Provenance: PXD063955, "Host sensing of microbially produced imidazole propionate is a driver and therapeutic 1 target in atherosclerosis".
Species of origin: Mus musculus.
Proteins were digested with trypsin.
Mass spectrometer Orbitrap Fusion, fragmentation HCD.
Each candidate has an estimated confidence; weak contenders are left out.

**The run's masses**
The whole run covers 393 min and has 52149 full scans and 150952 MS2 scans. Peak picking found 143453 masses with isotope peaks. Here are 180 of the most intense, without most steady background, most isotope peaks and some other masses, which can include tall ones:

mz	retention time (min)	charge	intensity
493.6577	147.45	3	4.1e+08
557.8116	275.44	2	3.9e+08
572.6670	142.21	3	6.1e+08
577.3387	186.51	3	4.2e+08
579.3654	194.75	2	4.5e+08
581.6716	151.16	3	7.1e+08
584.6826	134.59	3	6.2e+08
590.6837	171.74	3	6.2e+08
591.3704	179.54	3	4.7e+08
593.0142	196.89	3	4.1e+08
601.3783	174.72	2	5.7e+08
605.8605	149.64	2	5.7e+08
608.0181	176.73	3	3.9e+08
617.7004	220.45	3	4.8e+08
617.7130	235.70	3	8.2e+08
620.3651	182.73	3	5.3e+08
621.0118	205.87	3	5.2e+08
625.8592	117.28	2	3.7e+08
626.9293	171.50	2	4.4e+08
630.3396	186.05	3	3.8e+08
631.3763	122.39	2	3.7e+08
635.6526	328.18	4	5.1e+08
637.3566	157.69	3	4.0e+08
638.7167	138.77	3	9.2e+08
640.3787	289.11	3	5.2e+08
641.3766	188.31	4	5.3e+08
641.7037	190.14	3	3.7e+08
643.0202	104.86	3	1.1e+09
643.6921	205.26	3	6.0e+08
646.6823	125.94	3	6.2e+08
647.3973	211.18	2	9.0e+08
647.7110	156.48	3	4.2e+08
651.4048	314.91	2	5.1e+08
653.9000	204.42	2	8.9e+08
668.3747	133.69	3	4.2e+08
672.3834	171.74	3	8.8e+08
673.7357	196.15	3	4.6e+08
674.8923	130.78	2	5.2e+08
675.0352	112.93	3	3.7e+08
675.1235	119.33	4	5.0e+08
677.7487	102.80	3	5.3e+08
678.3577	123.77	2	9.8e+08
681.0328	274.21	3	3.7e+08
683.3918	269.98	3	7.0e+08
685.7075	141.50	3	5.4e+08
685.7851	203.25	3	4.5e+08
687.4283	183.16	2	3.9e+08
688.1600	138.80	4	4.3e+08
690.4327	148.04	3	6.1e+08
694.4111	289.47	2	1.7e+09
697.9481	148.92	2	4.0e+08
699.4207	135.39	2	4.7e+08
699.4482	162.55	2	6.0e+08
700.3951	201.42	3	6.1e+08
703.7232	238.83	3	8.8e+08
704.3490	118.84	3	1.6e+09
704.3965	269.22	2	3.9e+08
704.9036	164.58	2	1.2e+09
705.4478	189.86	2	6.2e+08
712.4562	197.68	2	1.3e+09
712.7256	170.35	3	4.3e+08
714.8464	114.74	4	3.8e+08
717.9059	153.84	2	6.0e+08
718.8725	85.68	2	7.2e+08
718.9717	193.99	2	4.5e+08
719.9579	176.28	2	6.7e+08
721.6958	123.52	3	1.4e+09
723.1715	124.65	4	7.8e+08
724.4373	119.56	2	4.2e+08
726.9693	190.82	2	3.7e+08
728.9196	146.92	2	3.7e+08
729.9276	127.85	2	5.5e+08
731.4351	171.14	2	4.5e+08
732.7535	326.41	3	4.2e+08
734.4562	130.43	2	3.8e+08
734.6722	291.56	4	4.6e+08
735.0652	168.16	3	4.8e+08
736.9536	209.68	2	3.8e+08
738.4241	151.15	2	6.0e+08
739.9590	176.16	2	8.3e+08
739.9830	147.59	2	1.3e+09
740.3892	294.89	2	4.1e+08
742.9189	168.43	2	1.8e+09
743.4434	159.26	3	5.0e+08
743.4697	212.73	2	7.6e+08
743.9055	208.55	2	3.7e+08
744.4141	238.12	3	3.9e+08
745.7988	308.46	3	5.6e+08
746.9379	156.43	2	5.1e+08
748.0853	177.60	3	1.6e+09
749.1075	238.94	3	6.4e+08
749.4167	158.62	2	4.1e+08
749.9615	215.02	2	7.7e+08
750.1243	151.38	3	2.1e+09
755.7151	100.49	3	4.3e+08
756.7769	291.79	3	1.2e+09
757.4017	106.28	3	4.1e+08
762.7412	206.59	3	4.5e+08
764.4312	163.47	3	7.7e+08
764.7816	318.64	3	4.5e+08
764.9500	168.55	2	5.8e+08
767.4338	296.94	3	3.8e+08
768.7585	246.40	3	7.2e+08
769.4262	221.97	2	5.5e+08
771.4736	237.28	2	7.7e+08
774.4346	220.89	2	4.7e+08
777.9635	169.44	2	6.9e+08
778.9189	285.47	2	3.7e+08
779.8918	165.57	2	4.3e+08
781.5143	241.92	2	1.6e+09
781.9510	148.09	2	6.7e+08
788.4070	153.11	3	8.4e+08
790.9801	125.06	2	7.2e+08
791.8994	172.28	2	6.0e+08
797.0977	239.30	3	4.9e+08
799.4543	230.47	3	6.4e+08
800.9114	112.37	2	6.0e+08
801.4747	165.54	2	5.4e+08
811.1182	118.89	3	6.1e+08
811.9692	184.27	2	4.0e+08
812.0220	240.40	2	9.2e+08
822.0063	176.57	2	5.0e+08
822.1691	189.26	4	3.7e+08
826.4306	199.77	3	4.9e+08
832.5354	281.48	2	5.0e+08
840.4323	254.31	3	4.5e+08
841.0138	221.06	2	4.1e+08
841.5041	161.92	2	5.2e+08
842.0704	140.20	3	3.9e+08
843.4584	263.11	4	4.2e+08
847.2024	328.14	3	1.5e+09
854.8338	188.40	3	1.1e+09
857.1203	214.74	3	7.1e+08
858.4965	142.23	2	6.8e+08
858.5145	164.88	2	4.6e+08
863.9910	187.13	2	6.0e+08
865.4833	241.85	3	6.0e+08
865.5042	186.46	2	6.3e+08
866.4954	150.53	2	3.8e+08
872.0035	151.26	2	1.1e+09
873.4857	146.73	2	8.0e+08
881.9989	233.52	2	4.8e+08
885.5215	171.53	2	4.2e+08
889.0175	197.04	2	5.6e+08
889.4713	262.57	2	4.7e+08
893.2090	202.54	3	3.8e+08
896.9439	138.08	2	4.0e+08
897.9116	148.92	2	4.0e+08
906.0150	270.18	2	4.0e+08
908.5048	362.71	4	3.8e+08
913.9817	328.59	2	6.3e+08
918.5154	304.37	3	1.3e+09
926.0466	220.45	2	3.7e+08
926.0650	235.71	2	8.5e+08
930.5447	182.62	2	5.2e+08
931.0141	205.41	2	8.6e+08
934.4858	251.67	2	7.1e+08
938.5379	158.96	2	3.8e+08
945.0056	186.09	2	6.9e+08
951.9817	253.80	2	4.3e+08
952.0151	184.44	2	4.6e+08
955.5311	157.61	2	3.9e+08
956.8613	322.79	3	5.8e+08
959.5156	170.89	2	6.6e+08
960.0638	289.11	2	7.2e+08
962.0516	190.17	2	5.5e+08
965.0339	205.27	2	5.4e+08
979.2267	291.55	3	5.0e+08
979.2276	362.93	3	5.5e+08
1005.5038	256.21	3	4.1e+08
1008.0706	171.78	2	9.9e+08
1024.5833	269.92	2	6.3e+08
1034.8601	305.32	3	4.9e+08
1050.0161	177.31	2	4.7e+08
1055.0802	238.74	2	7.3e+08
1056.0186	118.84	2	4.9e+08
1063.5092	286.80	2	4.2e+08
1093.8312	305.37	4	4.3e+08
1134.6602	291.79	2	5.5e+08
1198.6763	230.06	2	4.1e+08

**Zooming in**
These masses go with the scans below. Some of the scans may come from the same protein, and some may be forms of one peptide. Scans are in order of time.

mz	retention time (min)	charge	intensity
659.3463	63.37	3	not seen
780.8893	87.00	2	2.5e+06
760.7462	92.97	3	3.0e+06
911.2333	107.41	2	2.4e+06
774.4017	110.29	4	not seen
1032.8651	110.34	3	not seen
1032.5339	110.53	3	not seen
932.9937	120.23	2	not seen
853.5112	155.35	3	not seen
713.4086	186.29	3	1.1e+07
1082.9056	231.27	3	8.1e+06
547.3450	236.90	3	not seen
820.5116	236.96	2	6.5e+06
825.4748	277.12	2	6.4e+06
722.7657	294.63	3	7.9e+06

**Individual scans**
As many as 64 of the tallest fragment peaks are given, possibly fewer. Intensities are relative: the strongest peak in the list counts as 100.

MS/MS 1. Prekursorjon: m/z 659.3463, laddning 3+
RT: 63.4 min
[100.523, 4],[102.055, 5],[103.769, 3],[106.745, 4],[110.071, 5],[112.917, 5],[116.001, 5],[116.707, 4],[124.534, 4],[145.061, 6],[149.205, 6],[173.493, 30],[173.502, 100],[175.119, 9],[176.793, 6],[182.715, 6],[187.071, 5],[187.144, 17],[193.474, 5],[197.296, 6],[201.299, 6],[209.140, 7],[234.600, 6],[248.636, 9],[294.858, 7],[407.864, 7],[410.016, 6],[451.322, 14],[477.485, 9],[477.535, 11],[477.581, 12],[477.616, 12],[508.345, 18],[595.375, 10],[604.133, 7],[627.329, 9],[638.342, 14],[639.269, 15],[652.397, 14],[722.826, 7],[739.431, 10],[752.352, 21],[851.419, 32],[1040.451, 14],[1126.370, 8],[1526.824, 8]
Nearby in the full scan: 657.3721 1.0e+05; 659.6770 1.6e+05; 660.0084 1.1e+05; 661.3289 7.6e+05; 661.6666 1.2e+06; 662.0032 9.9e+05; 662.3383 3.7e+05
Interpretation: HVNQC[+57.0215]IVISGESGSGK[+304.2071]
Estimated probability: 99%
Labelled peaks:
ion	m/z
Imm-E	102.055
Imm-H	110.071
a2	209.140
y1	451.322
y2	508.345
y3	595.375
b5	639.269
y4	652.397
y5	739.431
b6	752.352
b7	851.419

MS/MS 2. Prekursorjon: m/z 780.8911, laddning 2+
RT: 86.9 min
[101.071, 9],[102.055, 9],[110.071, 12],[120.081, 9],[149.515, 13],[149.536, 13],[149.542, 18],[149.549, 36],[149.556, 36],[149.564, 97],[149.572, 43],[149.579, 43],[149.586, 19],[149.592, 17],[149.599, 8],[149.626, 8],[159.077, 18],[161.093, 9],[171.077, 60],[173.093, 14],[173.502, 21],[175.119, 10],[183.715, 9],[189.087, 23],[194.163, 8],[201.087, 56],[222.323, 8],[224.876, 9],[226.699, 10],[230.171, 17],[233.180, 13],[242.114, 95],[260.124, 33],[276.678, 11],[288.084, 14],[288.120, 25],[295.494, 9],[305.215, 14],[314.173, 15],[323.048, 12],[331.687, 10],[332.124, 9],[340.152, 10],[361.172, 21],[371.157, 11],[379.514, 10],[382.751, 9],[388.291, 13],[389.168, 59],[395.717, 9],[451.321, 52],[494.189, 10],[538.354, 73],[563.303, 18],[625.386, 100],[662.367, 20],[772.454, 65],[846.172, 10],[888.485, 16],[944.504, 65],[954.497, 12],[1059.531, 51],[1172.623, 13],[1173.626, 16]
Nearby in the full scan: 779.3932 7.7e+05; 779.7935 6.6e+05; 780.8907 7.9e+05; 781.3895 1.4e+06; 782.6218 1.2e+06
Interpretation: TSAEIDGDFSSK[+304.2071]
Estimated probability: 99%
Labelled peaks:
ion	m/z
Imm-E	102.055
Imm-F	120.081
internal-SA	159.077
a2	161.093
b2-18	171.077
internal-AE-28	173.093
b2	189.087
internal-AE	201.087
b3-18	242.114
b3	260.124
internal-DGD	288.084
internal-SAE	288.120
whole tag	305.215
internal-AEI	314.173
a4	361.172
b4-18	371.157
b4	389.168
y1	451.321
y2	538.354
y3	625.386
y4	772.454
y6	944.504
y7	1059.531
y8	1172.623
y8 M+1	1173.626

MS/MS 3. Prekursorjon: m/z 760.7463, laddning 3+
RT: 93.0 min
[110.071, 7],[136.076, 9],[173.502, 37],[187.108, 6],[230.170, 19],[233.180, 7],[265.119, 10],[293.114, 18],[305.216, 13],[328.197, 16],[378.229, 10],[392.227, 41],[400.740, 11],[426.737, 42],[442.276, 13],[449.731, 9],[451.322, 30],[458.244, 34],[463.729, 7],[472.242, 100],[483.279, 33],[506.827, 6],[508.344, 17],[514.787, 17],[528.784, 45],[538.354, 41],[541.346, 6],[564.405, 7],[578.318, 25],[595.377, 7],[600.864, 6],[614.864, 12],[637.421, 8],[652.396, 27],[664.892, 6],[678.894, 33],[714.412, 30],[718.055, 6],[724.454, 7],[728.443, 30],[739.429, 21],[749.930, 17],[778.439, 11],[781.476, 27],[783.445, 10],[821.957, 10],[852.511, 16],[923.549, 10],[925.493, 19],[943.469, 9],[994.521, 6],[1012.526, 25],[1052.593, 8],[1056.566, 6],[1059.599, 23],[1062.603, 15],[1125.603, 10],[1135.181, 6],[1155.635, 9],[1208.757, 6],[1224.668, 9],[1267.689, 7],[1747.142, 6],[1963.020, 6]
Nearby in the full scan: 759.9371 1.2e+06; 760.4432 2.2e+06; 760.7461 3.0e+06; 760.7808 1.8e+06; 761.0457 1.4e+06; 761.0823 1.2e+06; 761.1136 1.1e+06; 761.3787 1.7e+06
Compared with scan 1, this peptide measures about 304.20 Da heavier. Shared peaks include that scan's y1, y2, y3, y4 and y5. Shifted by that mass: scan 1's b5 to 943.469, b6 to 1056.566, b7 to 1155.635.
Interpretation: [+304.2071]-HVNQC[+57.0215]IVISGESGSGK[+304.2071]
Estimated probability: 99%
Labelled peaks:
ion	m/z
Imm-H	110.071
whole tag	305.216
b3^2+	328.197
b4^2+	392.227
b1	442.276
y1	451.322
b5-17^2+	463.729
b5^2+	472.242
y2	508.344
b6^2+	528.784
b2	541.346
b7^2+	578.318
y3	595.377
y4	652.396
y5	739.429
b4	783.445
y7	925.493
b5	943.469
y8-18	994.521
y8	1012.526
b6	1056.566
y9	1125.603
b7	1155.635
y10	1224.668
Probably mixed in: [+304.2071]-K[+304.2071]FQSEQAAGSVSK[+304.2071], 3+, precursor 760.44. Ions: y2 538.354, y3 637.421, y4 724.454, y5 781.476, y6 852.511, y7 923.549, y10 1267.689

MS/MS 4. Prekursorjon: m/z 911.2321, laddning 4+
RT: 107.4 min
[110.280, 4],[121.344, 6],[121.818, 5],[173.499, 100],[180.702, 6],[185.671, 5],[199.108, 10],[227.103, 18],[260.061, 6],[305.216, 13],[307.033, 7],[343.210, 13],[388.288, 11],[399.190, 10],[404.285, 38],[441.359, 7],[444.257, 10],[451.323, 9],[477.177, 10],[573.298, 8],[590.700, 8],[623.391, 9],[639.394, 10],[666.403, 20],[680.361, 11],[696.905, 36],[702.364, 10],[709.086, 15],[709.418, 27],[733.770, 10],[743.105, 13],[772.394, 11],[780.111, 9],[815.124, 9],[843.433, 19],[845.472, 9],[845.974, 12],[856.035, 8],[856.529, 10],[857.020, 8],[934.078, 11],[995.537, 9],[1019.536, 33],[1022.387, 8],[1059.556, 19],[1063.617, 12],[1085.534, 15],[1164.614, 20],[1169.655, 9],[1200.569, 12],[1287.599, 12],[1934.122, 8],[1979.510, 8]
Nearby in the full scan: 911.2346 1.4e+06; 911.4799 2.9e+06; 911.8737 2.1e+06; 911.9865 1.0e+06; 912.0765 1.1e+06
Interpretation: [+304.2071]-DK[+304.2071]K[+304.2071]PSLEGVEETESN[+0.9840]GGQAAQETPAR
Estimated probability: 90%
Labelled peaks:
ion	m/z
whole tag	305.216
y3	343.210
y4	444.257
y5	573.298
b11^3+	709.086
b11^3+ M+1	709.418
y7	772.394
y8	843.433
b7^2+	856.035
b9^2+	934.078
y11	1085.534
b13-17^2+	1169.655
y12	1200.569
y13	1287.599

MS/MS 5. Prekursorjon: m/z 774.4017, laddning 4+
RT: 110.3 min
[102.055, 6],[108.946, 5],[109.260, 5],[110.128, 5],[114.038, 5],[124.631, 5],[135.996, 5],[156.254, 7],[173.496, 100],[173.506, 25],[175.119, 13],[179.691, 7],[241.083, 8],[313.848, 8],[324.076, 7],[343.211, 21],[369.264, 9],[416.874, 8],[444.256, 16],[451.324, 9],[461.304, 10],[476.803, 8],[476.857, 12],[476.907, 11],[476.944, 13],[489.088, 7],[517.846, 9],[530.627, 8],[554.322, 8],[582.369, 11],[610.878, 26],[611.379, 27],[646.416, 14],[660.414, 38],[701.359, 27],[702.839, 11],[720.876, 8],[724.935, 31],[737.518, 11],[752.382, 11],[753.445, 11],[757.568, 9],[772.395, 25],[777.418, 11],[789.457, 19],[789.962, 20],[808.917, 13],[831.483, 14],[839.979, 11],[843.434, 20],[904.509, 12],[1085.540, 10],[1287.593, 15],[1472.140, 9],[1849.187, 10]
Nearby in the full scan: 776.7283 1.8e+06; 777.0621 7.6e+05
Compared with scan 4, the neutral mass is about 547.32 Da lighter. The peaks in common include that scan's y3, y4, y7, y8, y11 and y13. Moved by the same mass, divided by the ion's charge: that scan's b7^2+ to 582.369 (b5^2+ here), b9^2+ to 660.414 (b7^2+ here).
Interpretation: [+304.2071]-K[+304.2071]PSLEGVEETESN[+0.9840]GGQAAQETPAR
Estimated probability: 90%
Labelled peaks:
ion	m/z
Imm-E	102.055
y1	175.119
y3	343.211
b1^2+	369.264
y4	444.256
b3^2+	461.304
b4^2+	517.846
b5^2+	582.369
b6^2+	610.878
b6^2+ M+1	611.379
b7^2+	660.414
y6	701.359
b8^2+	724.935
b1	737.518
y7	772.395
b9^2+	789.457
b9^2+ M+1	789.962
b10^2+	839.979
y8	843.434
b11^2+	904.509
y11	1085.540
y13	1287.593

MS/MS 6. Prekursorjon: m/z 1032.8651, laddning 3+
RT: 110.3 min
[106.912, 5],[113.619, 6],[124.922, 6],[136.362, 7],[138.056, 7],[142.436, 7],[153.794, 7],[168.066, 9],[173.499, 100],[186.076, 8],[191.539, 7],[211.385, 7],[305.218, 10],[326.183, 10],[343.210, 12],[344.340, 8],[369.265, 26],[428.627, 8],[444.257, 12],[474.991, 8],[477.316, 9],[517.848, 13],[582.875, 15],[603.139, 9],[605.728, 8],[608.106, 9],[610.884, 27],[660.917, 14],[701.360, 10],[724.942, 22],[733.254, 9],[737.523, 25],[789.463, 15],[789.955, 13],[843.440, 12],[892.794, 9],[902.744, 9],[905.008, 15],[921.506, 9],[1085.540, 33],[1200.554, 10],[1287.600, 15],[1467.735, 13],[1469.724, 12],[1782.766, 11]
Interpretation: [+304.2071]-K[+304.2071]PSLEGVEETESN[+0.9840]GGQAAQETPAR with an M+2 precursor
Estimated probability: 90%
Labelled peaks:
ion	m/z
whole tag	305.218
y3-17	326.183
y3	343.210
b1^2+	369.265
y4	444.257
b4^2+	517.848
b6^2+	610.884
y6	701.360
b8^2+	724.942
b1	737.523
b9^2+	789.463
y8	843.440
y11	1085.540
y12	1200.554
y13	1287.600

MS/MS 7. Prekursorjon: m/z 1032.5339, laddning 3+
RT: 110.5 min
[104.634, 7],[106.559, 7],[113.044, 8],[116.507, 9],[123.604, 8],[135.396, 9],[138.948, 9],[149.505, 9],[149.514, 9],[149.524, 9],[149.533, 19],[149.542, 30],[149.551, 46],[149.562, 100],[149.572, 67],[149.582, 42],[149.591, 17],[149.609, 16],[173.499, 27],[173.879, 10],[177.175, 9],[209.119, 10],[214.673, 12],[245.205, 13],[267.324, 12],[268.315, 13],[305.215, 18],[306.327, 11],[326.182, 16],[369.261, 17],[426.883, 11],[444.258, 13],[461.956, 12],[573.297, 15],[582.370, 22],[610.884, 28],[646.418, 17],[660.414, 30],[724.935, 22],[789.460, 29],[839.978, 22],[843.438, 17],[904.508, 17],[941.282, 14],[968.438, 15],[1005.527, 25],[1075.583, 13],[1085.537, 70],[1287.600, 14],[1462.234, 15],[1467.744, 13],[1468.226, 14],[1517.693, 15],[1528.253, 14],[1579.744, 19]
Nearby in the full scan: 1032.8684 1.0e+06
Interpretation: [+304.2071]-K[+304.2071]PSLEGVEETESN[+0.9840]GGQAAQETPAR with an M+1 precursor
Estimated probability: 90%
Labelled peaks:
ion	m/z
whole tag	305.215
y3-17	326.182
b1^2+	369.261
y4	444.258
y5	573.297
b5^2+	582.370
b6^2+	610.884
b7^2+	660.414
b8^2+	724.935
b9^2+	789.460
b10^2+	839.978
y8	843.438
b11^2+	904.508
b13^2+	1005.527
y11	1085.537
y13	1287.600
y15	1517.693

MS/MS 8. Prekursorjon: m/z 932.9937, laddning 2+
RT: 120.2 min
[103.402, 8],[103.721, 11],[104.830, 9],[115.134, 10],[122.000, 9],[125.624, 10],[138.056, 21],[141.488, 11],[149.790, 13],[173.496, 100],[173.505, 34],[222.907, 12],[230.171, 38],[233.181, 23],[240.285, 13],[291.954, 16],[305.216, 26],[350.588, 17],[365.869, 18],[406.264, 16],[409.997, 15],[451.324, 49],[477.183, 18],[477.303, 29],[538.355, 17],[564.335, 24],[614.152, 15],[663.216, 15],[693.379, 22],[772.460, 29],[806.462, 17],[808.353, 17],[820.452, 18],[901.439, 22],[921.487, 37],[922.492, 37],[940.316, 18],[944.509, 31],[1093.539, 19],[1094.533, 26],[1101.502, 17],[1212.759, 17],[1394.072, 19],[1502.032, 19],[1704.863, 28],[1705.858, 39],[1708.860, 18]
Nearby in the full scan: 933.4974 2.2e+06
Against scan 2, this peptide measures about 304.21 Da heavier. Shared peaks include scan 2's y1, y2, y4 and y6. Moved by the same mass: scan 2's b3 to 564.335, b4 to 693.379.
Interpretation: [+304.2071]-TSAEIDGDFSSK[+304.2071]
Estimated probability: 98%
Labelled peaks:
ion	m/z
whole tag	305.216
b1	406.264
y1	451.324
y2	538.355
b3	564.335
b4	693.379
y4	772.460
b5	806.462
b6	921.487
b6 M+1	922.492
y6	944.509
b8	1093.539
b8 M+1	1094.533

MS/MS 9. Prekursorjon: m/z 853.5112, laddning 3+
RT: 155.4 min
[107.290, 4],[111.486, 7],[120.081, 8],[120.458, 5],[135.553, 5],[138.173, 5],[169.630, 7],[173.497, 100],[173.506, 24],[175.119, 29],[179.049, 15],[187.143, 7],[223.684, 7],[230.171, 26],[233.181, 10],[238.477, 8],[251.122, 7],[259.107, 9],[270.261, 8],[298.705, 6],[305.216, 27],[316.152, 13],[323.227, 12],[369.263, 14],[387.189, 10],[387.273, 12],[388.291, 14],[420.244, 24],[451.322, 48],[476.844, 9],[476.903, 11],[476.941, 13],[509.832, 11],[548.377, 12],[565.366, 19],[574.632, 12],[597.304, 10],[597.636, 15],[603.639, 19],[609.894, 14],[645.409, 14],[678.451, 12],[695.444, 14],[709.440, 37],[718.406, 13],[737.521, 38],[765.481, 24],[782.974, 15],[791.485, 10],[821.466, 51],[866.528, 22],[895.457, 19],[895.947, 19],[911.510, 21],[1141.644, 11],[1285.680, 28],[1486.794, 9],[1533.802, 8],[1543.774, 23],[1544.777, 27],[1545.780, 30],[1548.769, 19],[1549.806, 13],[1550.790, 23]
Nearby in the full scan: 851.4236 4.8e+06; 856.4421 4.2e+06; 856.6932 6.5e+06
Interpretation: [+304.2071]-K[+304.2071]PPSISAQFQTSLNK[+304.2071]
Estimated probability: 99%
Labelled peaks:
ion	m/z
Imm-F	120.081
whole tag	305.216
b1^2+	369.263
y1	451.322
b4^2+	509.832
y2	565.366
b6^2+	609.894
b7^2+	645.409
y3	678.451
b8^2+	709.440
b1	737.521
y4	765.481
b9^2+	782.974
y5	866.528
y14^2+	911.510

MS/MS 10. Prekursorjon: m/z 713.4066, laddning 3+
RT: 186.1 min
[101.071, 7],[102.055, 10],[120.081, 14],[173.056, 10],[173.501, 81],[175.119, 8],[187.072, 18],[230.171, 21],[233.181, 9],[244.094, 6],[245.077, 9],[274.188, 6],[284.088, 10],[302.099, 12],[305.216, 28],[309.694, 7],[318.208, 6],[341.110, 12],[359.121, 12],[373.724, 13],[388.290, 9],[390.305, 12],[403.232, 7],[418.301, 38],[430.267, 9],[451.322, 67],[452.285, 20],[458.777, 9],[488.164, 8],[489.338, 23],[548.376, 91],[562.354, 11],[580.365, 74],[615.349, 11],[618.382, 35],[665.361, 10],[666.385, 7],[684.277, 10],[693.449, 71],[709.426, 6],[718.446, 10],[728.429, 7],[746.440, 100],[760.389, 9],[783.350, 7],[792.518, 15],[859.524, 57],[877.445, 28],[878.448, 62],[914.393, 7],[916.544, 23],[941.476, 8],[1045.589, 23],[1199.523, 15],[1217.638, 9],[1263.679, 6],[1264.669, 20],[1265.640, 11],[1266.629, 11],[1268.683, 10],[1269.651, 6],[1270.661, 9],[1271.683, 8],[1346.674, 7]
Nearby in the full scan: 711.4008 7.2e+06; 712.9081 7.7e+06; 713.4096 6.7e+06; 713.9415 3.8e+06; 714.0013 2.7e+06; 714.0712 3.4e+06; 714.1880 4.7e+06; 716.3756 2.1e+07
Interpretation: [+304.2071]-IAEQLGEGDEVIEK[+304.2071]
Estimated probability: 90%
Labelled peaks:
ion	m/z
Imm-Q	101.071
Imm-E	102.055
internal-GD	173.056
internal-GE	187.072
internal-GEG	244.094
internal-DE	245.077
internal-EGD-18	284.088
internal-EGD	302.099
whole tag	305.216
internal-GEGD	359.121
a1	390.305
b1	418.301
y1	451.322
b2	489.338
y2-18	562.354
y2	580.365
b3	618.382
y3	693.449
a4	718.446
b4-18	728.429
b4	746.440
y4	792.518
b5	859.524
b6	916.544
b7	1045.589
b9	1217.638
b10	1346.674

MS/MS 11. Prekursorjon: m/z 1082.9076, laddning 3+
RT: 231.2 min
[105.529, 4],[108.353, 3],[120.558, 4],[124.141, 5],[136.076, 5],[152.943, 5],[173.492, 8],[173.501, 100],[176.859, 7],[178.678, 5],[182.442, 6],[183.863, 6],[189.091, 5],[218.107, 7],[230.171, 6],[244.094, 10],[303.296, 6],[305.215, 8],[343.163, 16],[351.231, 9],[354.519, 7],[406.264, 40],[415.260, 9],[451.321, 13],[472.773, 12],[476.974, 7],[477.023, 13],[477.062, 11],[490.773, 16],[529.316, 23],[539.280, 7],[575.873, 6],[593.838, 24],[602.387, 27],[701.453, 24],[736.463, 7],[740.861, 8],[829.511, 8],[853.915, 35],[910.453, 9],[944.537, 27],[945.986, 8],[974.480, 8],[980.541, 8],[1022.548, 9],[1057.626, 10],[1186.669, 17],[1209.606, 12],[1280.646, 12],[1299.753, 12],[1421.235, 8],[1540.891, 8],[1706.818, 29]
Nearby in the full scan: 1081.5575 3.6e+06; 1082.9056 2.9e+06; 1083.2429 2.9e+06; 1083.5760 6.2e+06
Interpretation: [+304.2071]-TPVVQDLELGALPEEAAGGDEDREK[+304.2071]
Estimated probability: 99%
Labelled peaks:
ion	m/z
internal-QD	244.094
whole tag	305.215
internal-VQD	343.163
b1	406.264
y1	451.321
y5^2+	490.773
y6-18^2+	539.280
b3	602.387
b4	701.453
y3	736.463
y11^2+	740.861
b5	829.511
y13^2+	853.915
y14^2+	910.453
b6	944.537
y15^2+	945.986
y16^2+	974.480
y5	980.541
b7	1057.626
b8	1186.669
y8	1209.606
y9	1280.646
b9	1299.753
y24^2+	1421.235
b12	1540.891
y13	1706.818

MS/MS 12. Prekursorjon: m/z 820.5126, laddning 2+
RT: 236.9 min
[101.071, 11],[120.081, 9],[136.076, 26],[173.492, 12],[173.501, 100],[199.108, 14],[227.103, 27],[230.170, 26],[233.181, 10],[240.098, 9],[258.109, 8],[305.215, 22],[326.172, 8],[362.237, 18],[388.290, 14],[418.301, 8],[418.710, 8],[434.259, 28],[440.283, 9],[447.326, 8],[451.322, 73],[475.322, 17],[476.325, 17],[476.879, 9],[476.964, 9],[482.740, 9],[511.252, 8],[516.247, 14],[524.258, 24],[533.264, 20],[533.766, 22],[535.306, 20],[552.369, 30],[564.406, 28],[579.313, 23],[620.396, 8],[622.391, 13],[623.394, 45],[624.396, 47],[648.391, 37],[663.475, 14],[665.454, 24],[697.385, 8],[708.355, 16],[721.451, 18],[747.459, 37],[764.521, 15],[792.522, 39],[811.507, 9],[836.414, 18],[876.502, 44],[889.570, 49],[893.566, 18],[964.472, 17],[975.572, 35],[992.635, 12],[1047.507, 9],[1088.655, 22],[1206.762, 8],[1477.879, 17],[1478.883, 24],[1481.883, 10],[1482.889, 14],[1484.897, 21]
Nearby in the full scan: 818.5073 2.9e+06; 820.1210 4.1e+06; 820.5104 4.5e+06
Interpretation: [+304.2071]-ETLVEVLTK[+304.2071]
Estimated probability: 99%
Labelled peaks:
ion	m/z
whole tag	305.215
b1	434.259
y1	451.322
b2	535.306
y2	552.369
a3	620.396
b3	648.391
y3	665.454
b4	747.459
y4	764.521
parent-18^2+	811.507
b5	876.502
y5	893.566
b6	975.572
y6	992.635
b7	1088.655
y8	1206.762

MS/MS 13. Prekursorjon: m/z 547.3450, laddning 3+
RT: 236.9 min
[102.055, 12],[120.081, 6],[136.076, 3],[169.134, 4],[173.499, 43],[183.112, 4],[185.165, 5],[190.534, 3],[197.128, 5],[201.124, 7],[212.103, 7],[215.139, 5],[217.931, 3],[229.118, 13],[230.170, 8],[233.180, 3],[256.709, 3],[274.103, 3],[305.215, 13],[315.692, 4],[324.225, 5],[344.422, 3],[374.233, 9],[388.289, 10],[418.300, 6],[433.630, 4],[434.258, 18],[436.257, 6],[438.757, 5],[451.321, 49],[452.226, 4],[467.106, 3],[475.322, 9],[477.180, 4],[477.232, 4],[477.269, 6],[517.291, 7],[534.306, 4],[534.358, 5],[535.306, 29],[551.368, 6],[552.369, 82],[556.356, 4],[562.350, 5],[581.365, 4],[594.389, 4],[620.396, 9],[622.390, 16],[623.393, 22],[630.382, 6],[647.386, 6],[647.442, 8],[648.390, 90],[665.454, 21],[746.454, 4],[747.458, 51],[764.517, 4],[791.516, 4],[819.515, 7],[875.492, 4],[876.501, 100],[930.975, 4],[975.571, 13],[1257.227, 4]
The same neutral mass as scan 12, at another charge and at about the same time. Recurring here: that scan's b3, b4, b5, b6, y1, y2, y3 and y4.
Interpretation: [+304.2071]-ETLVEVLTK[+304.2071]
Estimated probability: 99%
Labelled peaks:
ion	m/z
Imm-E	102.055
internal-TL-18	197.128
internal-VE-28	201.124
internal-TL	215.139
internal-VE	229.118
whole tag	305.215
y3-18^2+	324.225
b1	434.258
y1	451.321
b2-18	517.291
y2-18	534.358
b2	535.306
y2	552.369
a3	620.396
b3-18	630.382
y3-18	647.442
b3	648.390
y3	665.454
b4	747.458
y4	764.517
b5	876.501
b6	975.571

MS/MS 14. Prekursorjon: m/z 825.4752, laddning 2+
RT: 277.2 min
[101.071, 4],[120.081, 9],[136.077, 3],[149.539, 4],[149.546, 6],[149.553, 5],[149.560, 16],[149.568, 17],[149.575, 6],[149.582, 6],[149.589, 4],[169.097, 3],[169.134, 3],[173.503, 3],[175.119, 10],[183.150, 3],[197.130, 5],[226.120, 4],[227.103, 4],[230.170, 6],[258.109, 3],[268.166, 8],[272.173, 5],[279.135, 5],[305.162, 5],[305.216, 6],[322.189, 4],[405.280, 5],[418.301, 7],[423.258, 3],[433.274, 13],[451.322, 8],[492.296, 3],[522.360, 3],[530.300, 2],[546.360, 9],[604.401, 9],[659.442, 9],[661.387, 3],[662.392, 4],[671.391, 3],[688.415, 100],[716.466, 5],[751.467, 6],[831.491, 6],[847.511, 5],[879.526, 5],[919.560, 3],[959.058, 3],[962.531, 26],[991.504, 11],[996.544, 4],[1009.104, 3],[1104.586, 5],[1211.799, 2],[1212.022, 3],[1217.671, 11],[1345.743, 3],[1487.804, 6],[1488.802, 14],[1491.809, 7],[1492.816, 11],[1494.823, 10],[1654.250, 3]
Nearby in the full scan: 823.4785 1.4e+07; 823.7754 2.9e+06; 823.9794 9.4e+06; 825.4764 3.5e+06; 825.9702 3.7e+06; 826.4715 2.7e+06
Interpretation: [+304.2071]-QLIGMDPVAVFR
Estimated probability: 99%
Labelled peaks:
ion	m/z
Imm-Q	101.071
Imm-F	120.081
internal-PV-28	169.134
y1	175.119
internal-PV	197.130
internal-PVA	268.166
y2-17	305.162
whole tag	305.216
y2	322.189
a1	405.280
b1	433.274
y4	492.296
b2	546.360
b3	659.442
y6-17	671.391
y6	688.415
b4	716.466
b5	847.511
b6	962.531
y9	991.504
y10	1104.586
y11	1217.671

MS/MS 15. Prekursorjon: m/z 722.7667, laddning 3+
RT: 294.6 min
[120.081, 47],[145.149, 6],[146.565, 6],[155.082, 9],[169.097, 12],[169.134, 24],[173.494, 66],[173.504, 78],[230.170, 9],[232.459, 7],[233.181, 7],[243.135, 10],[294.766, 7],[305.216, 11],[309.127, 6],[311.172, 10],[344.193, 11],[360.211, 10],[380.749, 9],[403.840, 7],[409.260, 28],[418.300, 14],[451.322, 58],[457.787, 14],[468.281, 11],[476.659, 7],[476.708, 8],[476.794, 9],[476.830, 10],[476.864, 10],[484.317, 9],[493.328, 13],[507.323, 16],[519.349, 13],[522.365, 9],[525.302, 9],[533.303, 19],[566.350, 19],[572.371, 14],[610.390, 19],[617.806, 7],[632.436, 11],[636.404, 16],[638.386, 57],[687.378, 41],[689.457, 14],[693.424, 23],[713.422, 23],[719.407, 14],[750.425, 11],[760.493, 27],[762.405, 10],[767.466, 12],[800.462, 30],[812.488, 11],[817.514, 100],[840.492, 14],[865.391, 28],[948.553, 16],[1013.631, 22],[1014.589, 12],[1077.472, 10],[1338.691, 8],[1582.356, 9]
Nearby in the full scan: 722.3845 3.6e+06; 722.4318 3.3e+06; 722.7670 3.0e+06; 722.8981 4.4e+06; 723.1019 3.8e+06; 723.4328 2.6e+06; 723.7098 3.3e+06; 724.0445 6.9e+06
Interpretation: [+304.2071]-TILGAGPVLEAFGNAK[+304.2071]
Estimated probability: 98%
Labelled peaks:
ion	m/z
Imm-F	120.081
whole tag	305.216
y1	451.322
b2	519.349
y2	522.365
b3	632.436
y3	636.404
b4	689.457
y4	693.424
b5	760.493
b6	817.514
y5	840.492
b8	1013.631

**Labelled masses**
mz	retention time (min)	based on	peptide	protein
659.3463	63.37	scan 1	HVNQC[+57.0215]IVISGESGSGK[+304.2071]	Myo9b
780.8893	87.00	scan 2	TSAEIDGDFSSK[+304.2071]	Myo9b
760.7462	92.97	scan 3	[+304.2071]-HVNQC[+57.0215]IVISGESGSGK[+304.2071]	Myo9b
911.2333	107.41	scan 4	[+304.2071]-DK[+304.2071]K[+304.2071]PSLEGVEETESN[+0.9840]GGQAAQETPAR	Myo9b
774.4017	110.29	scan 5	[+304.2071]-K[+304.2071]PSLEGVEETESN[+0.9840]GGQAAQETPAR	Myo9b
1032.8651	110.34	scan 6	[+304.2071]-K[+304.2071]PSLEGVEETESN[+0.9840]GGQAAQETPAR with an M+2 precursor	Myo9b
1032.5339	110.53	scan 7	[+304.2071]-K[+304.2071]PSLEGVEETESN[+0.9840]GGQAAQETPAR with an M+1 precursor	Myo9b
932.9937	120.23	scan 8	[+304.2071]-TSAEIDGDFSSK[+304.2071]	Myo9b
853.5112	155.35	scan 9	[+304.2071]-K[+304.2071]PPSISAQFQTSLNK[+304.2071]	Myo9b
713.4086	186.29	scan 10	[+304.2071]-IAEQLGEGDEVIEK[+304.2071]	Pmm1
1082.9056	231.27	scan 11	[+304.2071]-TPVVQDLELGALPEEAAGGDEDREK[+304.2071]	a variant or close relative of Myo9b
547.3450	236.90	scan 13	[+304.2071]-ETLVEVLTK[+304.2071]	Myo9b
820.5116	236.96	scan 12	[+304.2071]-ETLVEVLTK[+304.2071]	Myo9b
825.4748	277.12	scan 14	[+304.2071]-QLIGMDPVAVFR	Myo9b
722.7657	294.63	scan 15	[+304.2071]-TILGAGPVLEAFGNAK[+304.2071]	Myo9b

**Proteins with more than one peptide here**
- Scans 1, 2, 3, 4, 5, 6, 7, 8, 9, 11, 12, 13, 14 and 15: 9 peptides of Unconventional myosin-IXb (Myo9b, Q9QY06) or of its close relatives.